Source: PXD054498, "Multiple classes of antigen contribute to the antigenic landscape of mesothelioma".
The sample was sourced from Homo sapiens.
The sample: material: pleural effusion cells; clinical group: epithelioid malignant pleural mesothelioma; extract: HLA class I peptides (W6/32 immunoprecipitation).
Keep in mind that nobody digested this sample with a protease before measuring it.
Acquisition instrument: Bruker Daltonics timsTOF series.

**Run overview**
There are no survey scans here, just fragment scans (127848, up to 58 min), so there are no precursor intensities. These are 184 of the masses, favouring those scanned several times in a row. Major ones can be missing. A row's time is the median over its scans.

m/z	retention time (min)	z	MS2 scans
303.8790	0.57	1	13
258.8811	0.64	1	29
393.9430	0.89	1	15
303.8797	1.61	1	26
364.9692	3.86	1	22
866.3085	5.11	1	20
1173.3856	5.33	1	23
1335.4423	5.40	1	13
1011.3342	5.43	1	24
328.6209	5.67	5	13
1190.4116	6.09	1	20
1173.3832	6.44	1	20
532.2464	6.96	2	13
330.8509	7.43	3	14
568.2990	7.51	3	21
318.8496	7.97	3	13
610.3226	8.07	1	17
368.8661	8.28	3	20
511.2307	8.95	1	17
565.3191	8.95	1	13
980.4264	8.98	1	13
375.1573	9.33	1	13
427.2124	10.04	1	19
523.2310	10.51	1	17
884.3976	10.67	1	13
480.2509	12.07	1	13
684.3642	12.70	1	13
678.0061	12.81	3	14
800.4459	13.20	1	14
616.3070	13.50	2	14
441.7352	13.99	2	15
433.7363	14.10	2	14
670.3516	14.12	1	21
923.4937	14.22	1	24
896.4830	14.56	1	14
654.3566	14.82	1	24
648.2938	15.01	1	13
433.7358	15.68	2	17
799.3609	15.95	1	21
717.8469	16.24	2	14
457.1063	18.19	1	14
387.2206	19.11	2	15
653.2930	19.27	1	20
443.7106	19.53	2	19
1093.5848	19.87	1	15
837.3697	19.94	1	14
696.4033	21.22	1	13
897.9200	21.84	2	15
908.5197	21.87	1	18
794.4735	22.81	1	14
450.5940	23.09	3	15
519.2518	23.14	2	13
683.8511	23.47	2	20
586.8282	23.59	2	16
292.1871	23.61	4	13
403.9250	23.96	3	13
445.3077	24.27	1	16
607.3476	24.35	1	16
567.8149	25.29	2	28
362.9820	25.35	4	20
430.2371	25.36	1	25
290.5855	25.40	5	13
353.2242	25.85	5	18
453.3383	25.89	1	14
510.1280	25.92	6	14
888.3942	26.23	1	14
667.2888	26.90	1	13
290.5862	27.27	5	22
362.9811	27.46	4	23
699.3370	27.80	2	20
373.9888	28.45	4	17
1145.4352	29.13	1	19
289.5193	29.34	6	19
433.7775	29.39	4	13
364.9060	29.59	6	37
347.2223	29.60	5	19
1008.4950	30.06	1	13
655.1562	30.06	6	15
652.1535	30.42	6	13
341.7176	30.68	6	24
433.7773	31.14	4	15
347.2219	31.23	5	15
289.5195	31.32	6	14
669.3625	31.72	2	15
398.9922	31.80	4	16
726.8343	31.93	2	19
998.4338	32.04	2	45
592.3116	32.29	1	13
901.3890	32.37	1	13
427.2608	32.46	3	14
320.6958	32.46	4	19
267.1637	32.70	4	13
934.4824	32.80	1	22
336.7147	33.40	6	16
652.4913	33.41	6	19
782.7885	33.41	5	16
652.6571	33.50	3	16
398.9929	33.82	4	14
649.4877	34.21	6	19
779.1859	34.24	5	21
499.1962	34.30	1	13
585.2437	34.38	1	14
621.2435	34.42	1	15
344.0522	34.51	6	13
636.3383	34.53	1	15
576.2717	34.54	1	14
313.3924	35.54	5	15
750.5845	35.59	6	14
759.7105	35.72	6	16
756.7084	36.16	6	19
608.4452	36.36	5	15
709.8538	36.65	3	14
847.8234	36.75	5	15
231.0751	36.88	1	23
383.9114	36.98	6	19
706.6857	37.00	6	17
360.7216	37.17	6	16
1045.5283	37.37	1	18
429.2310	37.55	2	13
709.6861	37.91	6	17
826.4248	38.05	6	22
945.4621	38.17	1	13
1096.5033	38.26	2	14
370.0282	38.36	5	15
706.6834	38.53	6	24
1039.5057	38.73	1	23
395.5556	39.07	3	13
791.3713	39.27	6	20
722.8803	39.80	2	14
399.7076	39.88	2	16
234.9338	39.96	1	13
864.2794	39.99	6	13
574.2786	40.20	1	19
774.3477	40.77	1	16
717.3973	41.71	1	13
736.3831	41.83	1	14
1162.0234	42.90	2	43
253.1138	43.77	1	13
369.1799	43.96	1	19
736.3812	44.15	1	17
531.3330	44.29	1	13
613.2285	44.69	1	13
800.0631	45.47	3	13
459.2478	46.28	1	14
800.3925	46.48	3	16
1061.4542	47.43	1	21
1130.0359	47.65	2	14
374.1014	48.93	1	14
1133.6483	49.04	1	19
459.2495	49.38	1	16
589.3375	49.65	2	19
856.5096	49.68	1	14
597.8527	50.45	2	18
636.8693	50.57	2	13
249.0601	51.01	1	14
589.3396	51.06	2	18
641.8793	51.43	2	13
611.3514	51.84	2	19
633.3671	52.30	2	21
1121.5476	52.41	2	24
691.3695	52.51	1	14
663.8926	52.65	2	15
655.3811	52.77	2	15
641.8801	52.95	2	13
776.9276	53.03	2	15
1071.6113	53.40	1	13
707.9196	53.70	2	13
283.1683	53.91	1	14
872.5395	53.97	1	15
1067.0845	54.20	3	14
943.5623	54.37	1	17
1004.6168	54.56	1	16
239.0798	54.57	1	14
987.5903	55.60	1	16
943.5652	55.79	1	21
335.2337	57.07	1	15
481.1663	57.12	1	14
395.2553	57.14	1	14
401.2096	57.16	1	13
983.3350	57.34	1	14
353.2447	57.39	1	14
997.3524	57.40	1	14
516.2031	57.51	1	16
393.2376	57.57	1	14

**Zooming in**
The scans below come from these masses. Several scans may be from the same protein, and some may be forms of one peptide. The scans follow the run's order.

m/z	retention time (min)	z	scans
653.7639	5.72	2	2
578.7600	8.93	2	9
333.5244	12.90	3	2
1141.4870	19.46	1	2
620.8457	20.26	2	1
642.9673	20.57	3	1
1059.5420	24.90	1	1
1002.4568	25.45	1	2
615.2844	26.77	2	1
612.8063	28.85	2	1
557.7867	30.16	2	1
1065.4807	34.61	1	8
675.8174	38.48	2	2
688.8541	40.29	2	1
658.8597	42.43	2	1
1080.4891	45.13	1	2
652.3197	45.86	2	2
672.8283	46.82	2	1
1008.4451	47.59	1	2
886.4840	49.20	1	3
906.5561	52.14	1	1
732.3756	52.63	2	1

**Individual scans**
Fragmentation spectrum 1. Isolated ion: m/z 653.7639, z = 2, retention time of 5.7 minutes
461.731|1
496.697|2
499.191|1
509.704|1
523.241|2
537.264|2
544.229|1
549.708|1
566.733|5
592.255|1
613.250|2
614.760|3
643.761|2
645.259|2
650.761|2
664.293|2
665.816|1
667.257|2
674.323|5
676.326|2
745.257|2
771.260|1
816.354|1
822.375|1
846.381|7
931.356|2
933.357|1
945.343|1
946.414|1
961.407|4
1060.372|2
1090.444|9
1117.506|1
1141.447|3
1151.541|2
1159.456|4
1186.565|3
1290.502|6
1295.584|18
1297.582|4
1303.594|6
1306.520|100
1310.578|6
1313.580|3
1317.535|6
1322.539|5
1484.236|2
Assignments:
537.26 → y4
674.32 → y5 +H
846.38 → y7 +GD
961.41 → y8 +D
1090.44 → y9 +E
1141.45 → b10
645.26 → prec-NH3²⁺
1306.52 → prec
Leading candidate: SEEDGDHNRTF (0.90)

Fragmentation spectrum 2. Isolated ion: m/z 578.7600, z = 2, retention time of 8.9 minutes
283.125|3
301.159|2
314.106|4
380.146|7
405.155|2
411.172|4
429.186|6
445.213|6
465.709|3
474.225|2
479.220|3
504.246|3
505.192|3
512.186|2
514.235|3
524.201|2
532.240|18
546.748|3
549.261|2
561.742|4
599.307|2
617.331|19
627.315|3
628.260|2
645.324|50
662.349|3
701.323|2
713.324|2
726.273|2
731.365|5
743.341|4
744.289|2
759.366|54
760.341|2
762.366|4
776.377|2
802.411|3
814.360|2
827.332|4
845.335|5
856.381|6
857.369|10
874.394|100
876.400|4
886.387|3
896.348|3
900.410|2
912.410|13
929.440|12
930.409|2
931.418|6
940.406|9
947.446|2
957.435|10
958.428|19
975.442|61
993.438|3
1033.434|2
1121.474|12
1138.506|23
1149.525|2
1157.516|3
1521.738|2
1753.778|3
Assignments:
283.13 → y2 +TY
512.19 → y4 +ND
301.16 → b3 +GSR
445.21 → b5 +GS
532.24 → b6 +S
645.32 → b7 +L
759.37 → b8 +N
874.39 → b9 +D
975.44 → b10 +T
380.15 → y3-H2O
514.24 → b6-H2O
627.32 → b7-H2O
857.37 → b9-NH3
429.19 → b9-NH3²⁺
957.44 → b10-H2O
958.43 → b10-NH3
479.22 → b10-H2O²⁺
504.25 → a6
617.33 → a7
731.37 → a8
947.45 → a10
Leading candidate: GSRGSSLNDTY (0.99)

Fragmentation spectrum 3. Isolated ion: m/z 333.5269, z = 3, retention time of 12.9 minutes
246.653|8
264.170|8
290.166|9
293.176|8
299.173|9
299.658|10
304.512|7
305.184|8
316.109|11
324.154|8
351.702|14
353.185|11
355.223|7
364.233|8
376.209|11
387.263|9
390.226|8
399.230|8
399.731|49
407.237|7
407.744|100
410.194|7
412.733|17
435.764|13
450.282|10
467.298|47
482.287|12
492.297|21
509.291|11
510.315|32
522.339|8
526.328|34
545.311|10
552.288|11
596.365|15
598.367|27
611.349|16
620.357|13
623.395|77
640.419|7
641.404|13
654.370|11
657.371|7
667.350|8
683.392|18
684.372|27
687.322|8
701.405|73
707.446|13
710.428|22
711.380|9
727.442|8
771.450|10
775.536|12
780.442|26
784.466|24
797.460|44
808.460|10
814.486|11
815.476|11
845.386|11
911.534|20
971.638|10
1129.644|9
Assignments:
387.26 → y3 +VRL
640.42 → y5 +PR
727.44 → y6 +S
364.23 → y6²⁺
814.49 → y7 +S
407.74 → y7²⁺
911.53 → y8 +P
304.51 → y8³⁺
711.38 → b7
526.33 → y4-NH3
623.40 → y5-NH3
710.43 → y6-NH3
355.22 → y6-H2O²⁺
797.46 → y7-NH3
399.23 → y7-NH3²⁺
815.48 → y7 isotope
Leading candidate: SPSSPRVRL (0.99)

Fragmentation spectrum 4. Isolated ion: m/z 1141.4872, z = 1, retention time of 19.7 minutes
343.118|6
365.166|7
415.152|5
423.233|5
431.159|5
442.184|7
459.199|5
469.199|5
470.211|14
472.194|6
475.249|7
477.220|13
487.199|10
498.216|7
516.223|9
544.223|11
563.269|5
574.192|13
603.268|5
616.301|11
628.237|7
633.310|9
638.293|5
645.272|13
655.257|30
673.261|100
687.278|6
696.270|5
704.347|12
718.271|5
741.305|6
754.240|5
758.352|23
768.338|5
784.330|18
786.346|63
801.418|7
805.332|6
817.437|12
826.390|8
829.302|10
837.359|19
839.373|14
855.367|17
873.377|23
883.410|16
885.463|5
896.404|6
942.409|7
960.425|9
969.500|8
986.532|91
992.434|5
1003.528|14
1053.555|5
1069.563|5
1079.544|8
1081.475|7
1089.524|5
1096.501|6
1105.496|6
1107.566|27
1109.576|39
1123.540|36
Assignments:
784.33 → y7
883.41 → y8 +V
487.20 → b4
544.22 → b5 +G
673.26 → b6 +E
786.35 → b7 +I
873.38 → b8 +S
655.26 → b6-H2O
768.34 → b7-H2O
855.37 → b8-H2O
942.41 → b9-H2O
459.20 → a4
516.22 → a5
645.27 → a6
758.35 → a7
Leading candidate: EEVEGEISSY (0.99)

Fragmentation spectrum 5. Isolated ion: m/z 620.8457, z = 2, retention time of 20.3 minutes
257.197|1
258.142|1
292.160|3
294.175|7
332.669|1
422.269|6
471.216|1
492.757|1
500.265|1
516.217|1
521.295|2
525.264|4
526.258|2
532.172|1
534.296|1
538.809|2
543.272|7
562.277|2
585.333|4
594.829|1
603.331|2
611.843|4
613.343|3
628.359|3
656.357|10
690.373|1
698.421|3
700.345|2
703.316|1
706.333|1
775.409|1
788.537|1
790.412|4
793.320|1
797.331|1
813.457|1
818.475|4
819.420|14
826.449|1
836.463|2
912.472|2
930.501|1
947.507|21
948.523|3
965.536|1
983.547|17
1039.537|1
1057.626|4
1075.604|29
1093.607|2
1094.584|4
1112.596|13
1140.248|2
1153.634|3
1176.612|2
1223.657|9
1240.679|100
Assignments:
294.18 → y2 +KF
422.27 → y3 +K
585.33 → y4 +Y
698.42 → y5 +I
813.46 → y6 +D
983.55 → y8 +GL
1112.60 → y9 +E
258.14 → b2 +KE
543.27 → b5 +GLD
656.36 → b6 +I
819.42 → b7 +Y
947.51 → b8 +K
1075.60 → b9 +K
965.54 → y8-H2O
1094.58 → y9-H2O
525.26 → b5-H2O
526.26 → b5-NH3
930.50 → b8-NH3
628.36 → a6
611.84 → prec-H2O²⁺
1240.68 → prec
257.20 → int(KK)
292.16 → int(YK)
948.52 → b8 isotope
Leading candidate: KEGLDIYKKF (0.99)

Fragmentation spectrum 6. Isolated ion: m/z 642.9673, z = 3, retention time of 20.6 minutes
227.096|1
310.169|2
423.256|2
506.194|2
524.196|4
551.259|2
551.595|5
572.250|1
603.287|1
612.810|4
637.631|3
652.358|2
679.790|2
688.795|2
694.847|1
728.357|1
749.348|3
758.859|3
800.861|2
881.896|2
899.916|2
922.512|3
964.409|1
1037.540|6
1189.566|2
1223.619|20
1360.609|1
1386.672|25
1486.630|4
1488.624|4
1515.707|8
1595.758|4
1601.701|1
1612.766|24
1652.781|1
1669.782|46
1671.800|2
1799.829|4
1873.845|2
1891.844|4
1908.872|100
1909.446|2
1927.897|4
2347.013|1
Assignments:
310.17 → y2 +YK
423.26 → y3 +I
652.36 → y5 +TQ
922.51 → y7 +RN
1037.54 → y8 +D
1223.62 → y9 +W
1386.67 → y10 +Y
1515.71 → y11 +E
1612.77 → y12 +P
1669.78 → y13 +G
899.92 → y14²⁺ +E
688.80 → b11²⁺
749.35 → y11-H2O²⁺
1595.76 → y12-NH3
1652.78 → y13-NH3
524.20 → b5-NH3
572.25 → b9-H2O²⁺
679.79 → b11-H2O²⁺
1486.63 → b12-H2O
800.86 → b13-NH3²⁺
881.90 → b14-H2O²⁺
Leading candidate: QEGPEYWDRNTQIYK (0.99)

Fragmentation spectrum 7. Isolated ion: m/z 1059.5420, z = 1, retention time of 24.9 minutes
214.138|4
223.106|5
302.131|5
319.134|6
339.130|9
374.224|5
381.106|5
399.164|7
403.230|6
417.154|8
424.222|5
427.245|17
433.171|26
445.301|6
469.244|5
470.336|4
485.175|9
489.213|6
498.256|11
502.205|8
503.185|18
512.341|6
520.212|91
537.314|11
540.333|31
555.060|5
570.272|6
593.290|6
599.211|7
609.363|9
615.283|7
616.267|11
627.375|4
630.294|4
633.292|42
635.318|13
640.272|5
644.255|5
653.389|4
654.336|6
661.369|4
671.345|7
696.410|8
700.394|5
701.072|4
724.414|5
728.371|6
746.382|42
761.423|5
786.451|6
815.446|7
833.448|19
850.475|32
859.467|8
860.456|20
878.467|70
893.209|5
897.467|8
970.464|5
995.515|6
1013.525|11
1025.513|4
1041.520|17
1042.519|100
Assignments:
319.13 → y2 +HY
433.17 → y3 +N
520.21 → y4 +S
633.29 → y5 +L
746.38 → y6 +L
859.47 → y7 +I
427.25 → b4
540.33 → b5 +L
627.38 → b6 +S
878.47 → b8 +NH
502.21 → y4-H2O
503.19 → y4-NH3
615.28 → y5-H2O
616.27 → y5-NH3
728.37 → y6-H2O
970.46 → y8-H2O
609.36 → b6-H2O
724.41 → b7-NH3
860.46 → b8-H2O
512.34 → a5
850.48 → a8
1041.52 → prec-H2O
1042.52 → prec-NH3
Leading candidate: AEILLSNHY (0.99)

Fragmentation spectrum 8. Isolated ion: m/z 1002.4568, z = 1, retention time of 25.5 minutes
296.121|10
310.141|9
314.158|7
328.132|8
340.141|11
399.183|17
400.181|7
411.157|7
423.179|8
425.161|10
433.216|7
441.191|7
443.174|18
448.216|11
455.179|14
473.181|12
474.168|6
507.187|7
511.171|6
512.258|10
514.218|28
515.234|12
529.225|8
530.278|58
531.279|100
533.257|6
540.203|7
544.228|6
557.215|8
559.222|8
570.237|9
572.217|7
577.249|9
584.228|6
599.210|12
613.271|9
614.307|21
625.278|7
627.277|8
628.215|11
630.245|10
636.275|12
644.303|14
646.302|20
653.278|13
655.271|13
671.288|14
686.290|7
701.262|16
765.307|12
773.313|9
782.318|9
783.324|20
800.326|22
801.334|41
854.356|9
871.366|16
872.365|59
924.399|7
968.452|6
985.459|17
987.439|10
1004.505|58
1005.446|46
Assignments:
433.22 → y4
530.28 → y5 +P
473.18 → b4
570.24 → b5 +P
671.29 → b6 +T
800.33 → b7 +E
871.37 → b8 +A
512.26 → y5-H2O
455.18 → b4-H2O
653.28 → b6-H2O
782.32 → b7-H2O
399.18 → int(PTEA)
441.19 → int(EVDP)
443.17 → int(DPTE)
400.18 → int(PTEA) isotope
Leading candidate: EEVDPTEAL (0.99)

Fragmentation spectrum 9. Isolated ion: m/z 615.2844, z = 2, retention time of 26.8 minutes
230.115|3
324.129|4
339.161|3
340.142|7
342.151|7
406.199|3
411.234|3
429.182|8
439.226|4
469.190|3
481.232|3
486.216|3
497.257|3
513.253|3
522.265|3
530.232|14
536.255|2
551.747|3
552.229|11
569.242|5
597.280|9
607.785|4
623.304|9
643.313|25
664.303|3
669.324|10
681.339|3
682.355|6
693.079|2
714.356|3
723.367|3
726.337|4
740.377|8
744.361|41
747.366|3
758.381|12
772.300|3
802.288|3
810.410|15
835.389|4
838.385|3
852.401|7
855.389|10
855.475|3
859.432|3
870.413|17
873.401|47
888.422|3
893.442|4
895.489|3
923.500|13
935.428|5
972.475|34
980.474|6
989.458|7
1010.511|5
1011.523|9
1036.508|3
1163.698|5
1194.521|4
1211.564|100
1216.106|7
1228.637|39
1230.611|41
Assignments:
342.15 → y2 +HW
429.18 → y3 +S
530.23 → y4 +T
643.31 → y5 +L
744.36 → y6 +T
873.40 → y7 +E
972.48 → y8 +V
486.22 → b4
888.42 → b8
855.39 → y7-H2O
339.16 → b3-H2O
340.14 → b3-NH3
469.19 → b4-NH3
870.41 → b8-H2O
230.12 → a2
439.23 → int(LTSH)
Leading candidate: QEVETLTSHW (0.99)

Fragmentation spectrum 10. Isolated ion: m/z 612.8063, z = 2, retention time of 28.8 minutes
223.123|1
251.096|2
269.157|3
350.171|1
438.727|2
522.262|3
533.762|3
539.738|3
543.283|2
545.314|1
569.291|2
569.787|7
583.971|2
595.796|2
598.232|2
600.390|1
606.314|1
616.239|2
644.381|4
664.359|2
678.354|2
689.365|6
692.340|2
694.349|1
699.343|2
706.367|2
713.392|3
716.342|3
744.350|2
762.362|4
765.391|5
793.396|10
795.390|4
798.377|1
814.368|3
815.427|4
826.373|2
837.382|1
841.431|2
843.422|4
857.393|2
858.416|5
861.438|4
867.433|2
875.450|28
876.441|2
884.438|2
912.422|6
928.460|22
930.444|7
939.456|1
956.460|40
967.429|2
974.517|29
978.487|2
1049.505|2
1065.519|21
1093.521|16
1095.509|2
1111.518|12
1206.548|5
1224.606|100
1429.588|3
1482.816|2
Assignments:
269.16 → y2 +HL
689.37 → y5 +RTY
875.45 → y6 +W
974.52 → y7 +V
569.29 → y8²⁺ +Y
251.10 → b2 +SY
350.17 → b3 +V
692.34 → b5 +WR
793.40 → b6 +T
956.46 → b7 +Y
1093.52 → b8 +H
858.42 → y6-NH3
664.36 → a5
765.39 → a6
928.46 → a7
1065.52 → a8
1224.61 → prec
876.44 → y6 isotope
Leading candidate: SYVWRTYHL (0.99)

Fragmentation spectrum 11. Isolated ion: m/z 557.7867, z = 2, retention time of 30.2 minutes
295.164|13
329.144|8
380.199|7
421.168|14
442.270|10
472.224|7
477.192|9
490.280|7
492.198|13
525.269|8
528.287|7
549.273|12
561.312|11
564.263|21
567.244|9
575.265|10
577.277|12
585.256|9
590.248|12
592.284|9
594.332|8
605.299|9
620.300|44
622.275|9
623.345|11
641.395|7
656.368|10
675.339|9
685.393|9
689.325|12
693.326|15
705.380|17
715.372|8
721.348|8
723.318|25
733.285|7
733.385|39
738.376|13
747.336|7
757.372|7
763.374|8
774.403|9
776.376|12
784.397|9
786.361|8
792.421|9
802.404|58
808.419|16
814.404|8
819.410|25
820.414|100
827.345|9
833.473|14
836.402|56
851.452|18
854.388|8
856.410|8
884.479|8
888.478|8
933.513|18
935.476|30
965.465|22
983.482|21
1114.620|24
Assignments:
295.16 → y2 +YL
549.27 → b4
620.30 → b5 +A
733.39 → b6 +L
820.41 → b7 +S
983.48 → b8 +Y
715.37 → b6-H2O
802.40 → b7-H2O
965.47 → b8-H2O
705.38 → a6
792.42 → a7
329.14 → int(QEA)
421.17 → int(YQE)
Leading candidate: KYQEALSYL (0.99)

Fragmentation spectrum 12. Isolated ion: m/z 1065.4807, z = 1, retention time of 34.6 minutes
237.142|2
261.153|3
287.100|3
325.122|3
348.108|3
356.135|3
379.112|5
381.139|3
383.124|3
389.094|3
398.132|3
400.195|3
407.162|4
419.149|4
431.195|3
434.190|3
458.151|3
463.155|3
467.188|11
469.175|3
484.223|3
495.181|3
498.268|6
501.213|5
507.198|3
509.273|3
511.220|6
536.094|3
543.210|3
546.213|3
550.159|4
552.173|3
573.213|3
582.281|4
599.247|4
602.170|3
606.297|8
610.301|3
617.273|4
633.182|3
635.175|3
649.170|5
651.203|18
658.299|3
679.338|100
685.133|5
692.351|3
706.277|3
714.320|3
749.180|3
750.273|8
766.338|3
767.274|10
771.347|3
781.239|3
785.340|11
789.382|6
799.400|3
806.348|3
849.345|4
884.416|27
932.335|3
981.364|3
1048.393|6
Assignments:
582.28 → y5
679.34 → y6 +P
484.22 → b4
785.34 → b7 +PFG
884.42 → b8 +V
467.19 → b4-NH3
498.27 → int(PPFGV)
Leading candidate: EEQPPFGVY (0.75)

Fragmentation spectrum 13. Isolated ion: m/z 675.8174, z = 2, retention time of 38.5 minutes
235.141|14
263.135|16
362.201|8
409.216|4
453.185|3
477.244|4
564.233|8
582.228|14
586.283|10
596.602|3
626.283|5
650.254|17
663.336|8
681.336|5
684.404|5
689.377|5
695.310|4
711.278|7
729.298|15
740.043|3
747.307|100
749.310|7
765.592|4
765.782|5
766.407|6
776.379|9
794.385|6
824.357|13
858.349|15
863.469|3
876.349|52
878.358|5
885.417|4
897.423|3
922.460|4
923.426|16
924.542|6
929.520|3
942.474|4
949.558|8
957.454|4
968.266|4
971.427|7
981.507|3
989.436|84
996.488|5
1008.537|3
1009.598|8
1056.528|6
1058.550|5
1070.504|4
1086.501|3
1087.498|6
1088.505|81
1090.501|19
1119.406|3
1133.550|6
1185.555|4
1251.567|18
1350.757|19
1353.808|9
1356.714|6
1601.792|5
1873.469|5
Assignments:
650.25 → y5
747.31 → y6 +P
876.35 → y7 +E
989.44 → y8 +I
1088.51 → y9 +V
1251.57 → y10 +Y
626.28 → y10²⁺
263.14 → b2 +VY
362.20 → b3 +V
1056.53 → b9
1185.56 → b10 +E
729.30 → y6-H2O
858.35 → y7-H2O
971.43 → y8-H2O
1070.50 → y9-H2O
235.14 → a2
453.19 → int(PHSM)
477.24 → int(IEPH)
582.23 → int(PHSME)
Leading candidate: VYVIEPHSMEF (0.99)

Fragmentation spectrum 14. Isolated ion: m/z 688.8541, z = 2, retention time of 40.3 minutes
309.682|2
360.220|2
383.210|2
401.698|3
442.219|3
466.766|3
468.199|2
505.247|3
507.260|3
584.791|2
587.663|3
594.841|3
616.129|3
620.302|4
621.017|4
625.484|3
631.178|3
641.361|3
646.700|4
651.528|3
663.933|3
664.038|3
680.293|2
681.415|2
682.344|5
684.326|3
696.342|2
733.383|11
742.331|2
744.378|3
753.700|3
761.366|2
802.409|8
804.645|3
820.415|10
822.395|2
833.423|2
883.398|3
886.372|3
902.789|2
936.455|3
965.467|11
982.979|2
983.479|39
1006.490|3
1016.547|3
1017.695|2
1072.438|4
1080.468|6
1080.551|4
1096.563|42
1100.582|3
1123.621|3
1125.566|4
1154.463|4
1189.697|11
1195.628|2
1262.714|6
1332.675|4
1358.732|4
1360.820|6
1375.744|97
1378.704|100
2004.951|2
Against scan 11, the neutral mass is about 262.13 Da heavier. Shared peaks include scan 11's b5, b6, b7 and b8.
Assignments:
620.30 → b5
733.38 → b6 +L
820.42 → b7 +S
983.48 → b8 +Y
1096.56 → b9 +L
1195.63 → b10 +V
802.41 → b7-H2O
965.47 → b8-H2O
Leading candidate: KYQEALSYLVY (0.99)

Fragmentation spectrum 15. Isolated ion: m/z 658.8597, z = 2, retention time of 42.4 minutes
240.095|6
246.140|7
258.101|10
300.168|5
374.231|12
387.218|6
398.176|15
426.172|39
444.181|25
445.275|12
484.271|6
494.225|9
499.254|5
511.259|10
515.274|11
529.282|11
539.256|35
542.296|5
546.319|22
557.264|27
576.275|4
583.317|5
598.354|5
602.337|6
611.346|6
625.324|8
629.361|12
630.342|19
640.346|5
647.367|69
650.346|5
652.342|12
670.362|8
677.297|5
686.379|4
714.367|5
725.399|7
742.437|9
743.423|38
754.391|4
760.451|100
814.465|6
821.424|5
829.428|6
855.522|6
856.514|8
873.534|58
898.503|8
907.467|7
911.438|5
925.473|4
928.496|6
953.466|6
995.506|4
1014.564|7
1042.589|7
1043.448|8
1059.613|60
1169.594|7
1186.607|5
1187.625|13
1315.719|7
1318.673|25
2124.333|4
Assignments:
246.14 → y2 +NL
374.23 → y3 +K
445.28 → y4 +A
546.32 → y5 +T
647.37 → y6 +T
760.45 → y7 +L
873.53 → y8 +L
1059.61 → y9 +W
258.10 → b2 +EQ
444.18 → b3 +W
557.26 → b4 +L
670.36 → b5 +L
529.28 → y5-NH3
629.36 → y6-H2O
630.34 → y6-NH3
742.44 → y7-H2O
743.42 → y7-NH3
855.52 → y8-H2O
856.51 → y8-NH3
1042.59 → y9-NH3
240.10 → b2-H2O
426.17 → b3-H2O
539.26 → b4-H2O
652.34 → b5-H2O
754.39 → b6-NH3
925.47 → b8-H2O
650.35 → prec-NH3²⁺
300.17 → int(WL)
387.22 → int(LTTA)
Leading candidate: EQWLLTTAKNL (0.99)

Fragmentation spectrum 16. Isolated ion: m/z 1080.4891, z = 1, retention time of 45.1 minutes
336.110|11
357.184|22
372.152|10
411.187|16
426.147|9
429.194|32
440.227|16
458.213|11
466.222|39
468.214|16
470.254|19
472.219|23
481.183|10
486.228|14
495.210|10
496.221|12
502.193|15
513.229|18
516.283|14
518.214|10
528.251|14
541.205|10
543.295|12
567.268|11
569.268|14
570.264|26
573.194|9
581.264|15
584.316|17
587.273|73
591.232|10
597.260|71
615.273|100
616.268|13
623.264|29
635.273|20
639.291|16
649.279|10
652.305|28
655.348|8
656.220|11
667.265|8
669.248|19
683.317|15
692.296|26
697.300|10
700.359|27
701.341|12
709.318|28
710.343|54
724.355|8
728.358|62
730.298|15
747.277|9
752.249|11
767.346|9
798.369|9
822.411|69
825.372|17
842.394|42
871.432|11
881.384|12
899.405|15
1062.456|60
Assignments:
466.22 → y4
652.31 → y5 +W
709.32 → y6 +G
822.41 → y7 +I
429.19 → b4
615.27 → b5 +W
728.36 → b6 +L
842.39 → b7 +N
899.41 → b8 +G
635.27 → y5-NH3
692.30 → y6-NH3
411.19 → b4-H2O
597.26 → b5-H2O
710.34 → b6-H2O
825.37 → b7-NH3
881.38 → b8-H2O
587.27 → a5
700.36 → a6
871.43 → a8
1062.46 → prec-H2O
357.18 → int(IGW)
486.23 → int(EIGW)
616.27 → b5 isotope
Leading candidate: EEIGWLNGY (0.99)

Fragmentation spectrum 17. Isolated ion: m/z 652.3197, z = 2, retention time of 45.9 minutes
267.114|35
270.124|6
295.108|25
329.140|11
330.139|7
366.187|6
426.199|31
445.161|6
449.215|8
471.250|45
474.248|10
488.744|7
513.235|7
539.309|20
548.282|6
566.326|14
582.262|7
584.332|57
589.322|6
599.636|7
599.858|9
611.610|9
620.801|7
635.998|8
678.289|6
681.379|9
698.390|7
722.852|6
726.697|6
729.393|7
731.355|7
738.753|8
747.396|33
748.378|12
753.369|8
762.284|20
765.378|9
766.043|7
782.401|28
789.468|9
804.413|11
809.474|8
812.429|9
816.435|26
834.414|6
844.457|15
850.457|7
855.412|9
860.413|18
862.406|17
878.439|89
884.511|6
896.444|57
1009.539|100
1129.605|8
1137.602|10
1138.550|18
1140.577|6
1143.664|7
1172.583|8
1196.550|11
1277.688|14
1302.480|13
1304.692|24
Assignments:
426.20 → y3 +PYF
782.40 → y6 +DKL
896.44 → y7 +N
1009.54 → y8 +I
1172.58 → y9 +Y
295.11 → b2 +MY
878.44 → b7
1138.55 → b9 +PY
860.41 → b7-H2O
267.11 → a2
471.25 → int(INDK)
Leading candidate: MYINDKLPYF (0.99)

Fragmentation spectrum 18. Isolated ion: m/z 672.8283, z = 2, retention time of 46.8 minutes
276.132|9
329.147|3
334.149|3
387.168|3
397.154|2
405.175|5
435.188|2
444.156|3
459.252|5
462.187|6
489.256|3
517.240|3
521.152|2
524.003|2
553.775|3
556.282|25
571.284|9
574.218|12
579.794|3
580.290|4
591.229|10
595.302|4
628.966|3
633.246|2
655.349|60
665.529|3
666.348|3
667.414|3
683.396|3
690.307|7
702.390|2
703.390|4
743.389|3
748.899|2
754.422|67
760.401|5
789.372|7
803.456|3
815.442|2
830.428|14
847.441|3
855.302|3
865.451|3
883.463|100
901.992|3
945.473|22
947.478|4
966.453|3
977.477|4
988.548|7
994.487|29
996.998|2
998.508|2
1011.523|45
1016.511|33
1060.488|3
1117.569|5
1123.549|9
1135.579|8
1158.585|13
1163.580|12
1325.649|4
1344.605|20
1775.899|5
Assignments:
329.15 → y2 +FY
556.28 → y4 +RA
655.35 → y5 +V
754.42 → y6 +V
883.46 → y7 +E
1011.52 → y8 +Q
1158.59 → y9 +F
579.79 → y9²⁺
462.19 → b4
591.23 → b5 +E
690.31 → b6 +V
789.37 → b7 +V
945.47 → b8 +R
1016.51 → b9 +A
1163.58 → b10 +F
865.45 → y7-H2O
994.49 → y8-NH3
571.28 → y9-NH3²⁺
574.22 → b5-NH3
998.51 → b9-H2O
1135.58 → a10
276.13 → int(FQ)
387.17 → int(EFQ-H2O)
405.18 → int(EFQ)
580.29 → y9²⁺ isotope
Leading candidate: GEFQEVVRAFY (0.99)

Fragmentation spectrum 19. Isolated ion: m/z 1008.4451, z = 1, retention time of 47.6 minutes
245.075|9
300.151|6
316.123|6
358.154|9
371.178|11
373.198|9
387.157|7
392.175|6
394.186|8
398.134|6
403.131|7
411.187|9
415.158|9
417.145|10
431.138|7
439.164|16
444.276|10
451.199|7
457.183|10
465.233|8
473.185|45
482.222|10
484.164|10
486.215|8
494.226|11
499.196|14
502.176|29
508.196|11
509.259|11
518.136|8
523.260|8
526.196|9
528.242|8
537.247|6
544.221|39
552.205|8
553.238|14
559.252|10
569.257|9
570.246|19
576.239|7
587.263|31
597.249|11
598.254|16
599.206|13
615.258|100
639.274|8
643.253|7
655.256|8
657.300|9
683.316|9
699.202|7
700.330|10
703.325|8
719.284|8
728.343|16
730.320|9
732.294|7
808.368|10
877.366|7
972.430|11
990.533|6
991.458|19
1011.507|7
Assignments:
465.23 → y4
245.08 → b2 +DE
358.15 → b3 +I
473.19 → b4 +D
544.22 → b5 +A
615.26 → b6 +A
728.34 → b7 +L
597.25 → b6-H2O
587.26 → a6
300.15 → int(IDA)
Leading candidate: DEIDAALDF (0.99)

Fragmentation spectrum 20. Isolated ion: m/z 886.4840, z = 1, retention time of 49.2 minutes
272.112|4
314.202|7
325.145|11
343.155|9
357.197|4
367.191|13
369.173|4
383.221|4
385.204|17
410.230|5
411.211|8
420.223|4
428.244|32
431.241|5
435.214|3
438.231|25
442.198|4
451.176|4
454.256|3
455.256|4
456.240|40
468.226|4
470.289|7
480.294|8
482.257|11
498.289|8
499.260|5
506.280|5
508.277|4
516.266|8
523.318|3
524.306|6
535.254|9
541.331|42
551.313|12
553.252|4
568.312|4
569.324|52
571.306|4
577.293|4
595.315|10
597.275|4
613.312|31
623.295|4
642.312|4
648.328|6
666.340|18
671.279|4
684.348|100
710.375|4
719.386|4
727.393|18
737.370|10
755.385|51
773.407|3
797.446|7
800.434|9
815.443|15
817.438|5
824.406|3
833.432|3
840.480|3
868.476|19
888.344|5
Assignments:
431.24 → y4
815.44 → y8
343.16 → b4
456.24 → b5 +L
569.32 → b6 +L
684.35 → b7 +D
755.39 → b8 +A
325.15 → b4-H2O
438.23 → b5-H2O
551.31 → b6-H2O
666.34 → b7-H2O
737.37 → b8-H2O
428.24 → a5
541.33 → a6
727.39 → a8
868.48 → prec-H2O
314.20 → int(SLL)
385.20 → int(PSSL)
498.29 → int(PSSLL)
613.31 → int(PSSLLD)
Leading candidate: APSSLLDAL (0.99)

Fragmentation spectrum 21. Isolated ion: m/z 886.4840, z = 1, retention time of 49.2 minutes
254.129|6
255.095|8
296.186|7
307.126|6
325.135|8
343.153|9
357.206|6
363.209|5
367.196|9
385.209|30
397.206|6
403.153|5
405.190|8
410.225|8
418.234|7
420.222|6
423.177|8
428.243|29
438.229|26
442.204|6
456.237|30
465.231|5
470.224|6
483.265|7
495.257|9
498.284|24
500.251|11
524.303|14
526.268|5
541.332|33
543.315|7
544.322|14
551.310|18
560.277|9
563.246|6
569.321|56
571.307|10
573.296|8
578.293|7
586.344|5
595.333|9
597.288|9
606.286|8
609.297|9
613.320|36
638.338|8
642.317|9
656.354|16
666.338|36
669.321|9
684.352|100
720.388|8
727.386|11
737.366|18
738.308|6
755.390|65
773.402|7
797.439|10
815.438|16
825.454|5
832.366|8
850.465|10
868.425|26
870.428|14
The same precursor as scan 20 and at about the same time. Shared peaks include scan 20's b4, b5, b6, b7, b8 and y8.
Assignments:
544.32 → y5
815.44 → y8 +PSS
343.15 → b4
456.24 → b5 +L
569.32 → b6 +L
684.35 → b7 +D
755.39 → b8 +A
797.44 → y8-H2O
325.14 → b4-H2O
438.23 → b5-H2O
551.31 → b6-H2O
666.34 → b7-H2O
737.37 → b8-H2O
428.24 → a5
541.33 → a6
656.35 → a7
727.39 → a8
498.28 → int(PSSLL)
Leading candidate: APSSLLDAL (0.99)

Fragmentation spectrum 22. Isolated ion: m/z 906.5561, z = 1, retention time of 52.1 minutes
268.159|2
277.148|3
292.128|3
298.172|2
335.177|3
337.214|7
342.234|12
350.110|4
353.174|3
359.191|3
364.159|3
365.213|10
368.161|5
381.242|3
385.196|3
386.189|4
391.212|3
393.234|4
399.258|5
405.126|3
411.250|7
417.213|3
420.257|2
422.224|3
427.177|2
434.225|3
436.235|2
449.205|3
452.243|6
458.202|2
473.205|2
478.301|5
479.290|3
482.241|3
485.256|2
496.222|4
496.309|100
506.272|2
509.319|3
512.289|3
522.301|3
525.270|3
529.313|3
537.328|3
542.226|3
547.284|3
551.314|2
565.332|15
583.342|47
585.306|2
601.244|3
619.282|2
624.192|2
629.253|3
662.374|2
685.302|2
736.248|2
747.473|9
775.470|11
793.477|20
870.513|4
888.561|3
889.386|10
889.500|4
Assignments:
342.23 → y3 +PLL
399.26 → y4 +G
496.31 → y5 +P
583.34 → y6 +S
793.48 → y8 +PI
565.33 → b6
775.47 → b8 +PL
381.24 → y4-H2O
537.33 → a6
747.47 → a8
888.56 → prec-H2O
268.16 → int(GPL)
298.17 → int(PIS)
365.21 → int(PGPL)
452.24 → int(PISPG)
Leading candidate: LPISPGPLL (0.99)

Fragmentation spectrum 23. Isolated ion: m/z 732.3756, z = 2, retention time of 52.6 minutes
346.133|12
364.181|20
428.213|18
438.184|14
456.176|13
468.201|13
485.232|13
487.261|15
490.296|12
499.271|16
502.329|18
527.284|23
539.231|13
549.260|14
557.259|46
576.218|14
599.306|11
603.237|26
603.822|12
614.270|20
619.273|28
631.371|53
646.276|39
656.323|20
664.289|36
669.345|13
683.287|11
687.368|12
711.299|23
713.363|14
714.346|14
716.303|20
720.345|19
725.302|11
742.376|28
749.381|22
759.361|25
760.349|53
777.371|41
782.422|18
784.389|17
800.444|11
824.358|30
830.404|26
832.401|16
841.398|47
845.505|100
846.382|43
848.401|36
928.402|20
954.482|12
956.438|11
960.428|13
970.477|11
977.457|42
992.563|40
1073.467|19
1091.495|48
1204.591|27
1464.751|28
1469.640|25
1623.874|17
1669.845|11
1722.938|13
Assignments:
687.37 → y6
800.44 → y7 +I
364.18 → b3 +SYL
549.26 → b5 +GQ
664.29 → b6 +D
777.37 → b7 +I
848.40 → b8 +A
977.46 → b9 +E
1091.50 → b10 +N
1204.59 → b11 +L
599.31 → y5-NH3
669.35 → y6-H2O
782.42 → y7-H2O
646.28 → b6-H2O
759.36 → b7-H2O
760.35 → b7-NH3
830.40 → b8-H2O
960.43 → b9-NH3
1073.47 → b10-H2O
749.38 → a7
428.21 → int(QDIA)
485.23 → int(ENLQ)
Leading candidate: SYLGQDIAENLQL (0.90)

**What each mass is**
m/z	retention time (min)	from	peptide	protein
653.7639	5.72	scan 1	SEEDGDHNRTF	MARCHF7
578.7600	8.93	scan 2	GSRGSSLNDTY	MARCHF7
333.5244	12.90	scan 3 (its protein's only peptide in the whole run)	SPSSPRVRL	LIMD1 (rests on one peptide)
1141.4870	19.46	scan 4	EEVEGEISSY	BRF1
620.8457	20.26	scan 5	KEGLDIYKKF	PICALM
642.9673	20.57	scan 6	QEGPEYWDRNTQIYK	HLA-B
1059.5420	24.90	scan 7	AEILLSNHY	NUP210
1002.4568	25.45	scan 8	EEVDPTEAL	PARP10
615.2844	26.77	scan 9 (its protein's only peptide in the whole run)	QEVETLTSHW	SLC46A1 (rests on one peptide)
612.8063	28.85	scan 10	SYVWRTYHL	SNRNP25
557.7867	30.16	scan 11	KYQEALSYL	USP28
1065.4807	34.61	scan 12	EEQPPFGVY (uncertain)	ANAPC2, if the peptide is right
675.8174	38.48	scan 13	VYVIEPHSMEF	NUP210
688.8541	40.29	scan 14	KYQEALSYLVY	USP28
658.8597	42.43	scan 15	EQWLLTTAKNL	HP (or a close relative)
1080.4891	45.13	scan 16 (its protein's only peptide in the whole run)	EEIGWLNGY	PIK3R1 (rests on one peptide)
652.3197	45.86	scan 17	MYINDKLPYF	USP28
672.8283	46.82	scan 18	GEFQEVVRAFY	PARP10
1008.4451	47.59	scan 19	DEIDAALDF	SMC4
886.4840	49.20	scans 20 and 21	APSSLLDAL	PICALM
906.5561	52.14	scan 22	LPISPGPLL	C1orf162
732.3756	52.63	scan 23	SYLGQDIAENLQL	USP28

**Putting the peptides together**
- Scans 1 and 2: 2 peptides of E3 ubiquitin-protein ligase MARCHF7 (MARCHF7, Q9H992). These scans cover residues 27-37 and 691-701 of its 704 residues.
- Scans 5, 20 and 21: 2 peptides of Phosphatidylinositol-binding clathrin assembly protein (PICALM, Q13492). These scans cover residues 231-240 and 270-278 of its 652 residues.
- Scans 7 and 13: 2 peptides of Nuclear pore membrane glycoprotein 210 (NUP210, Q8TEM1). These scans cover residues 530-540 and 1696-1704 of its 1887 residues.
- Scans 8 and 18: 2 peptides of Protein mono-ADP-ribosyltransferase PARP10 (PARP10, Q53GL7). These scans cover residues 559-567 and 828-838 of its 1025 residues.
- Scans 11, 14, 17 and 23: 4 peptides of Ubiquitin carboxyl-terminal hydrolase 28 (USP28, Q96RU2). These scans cover residues 646-655, 913-923 and 1012-1024 of its 1077 residues.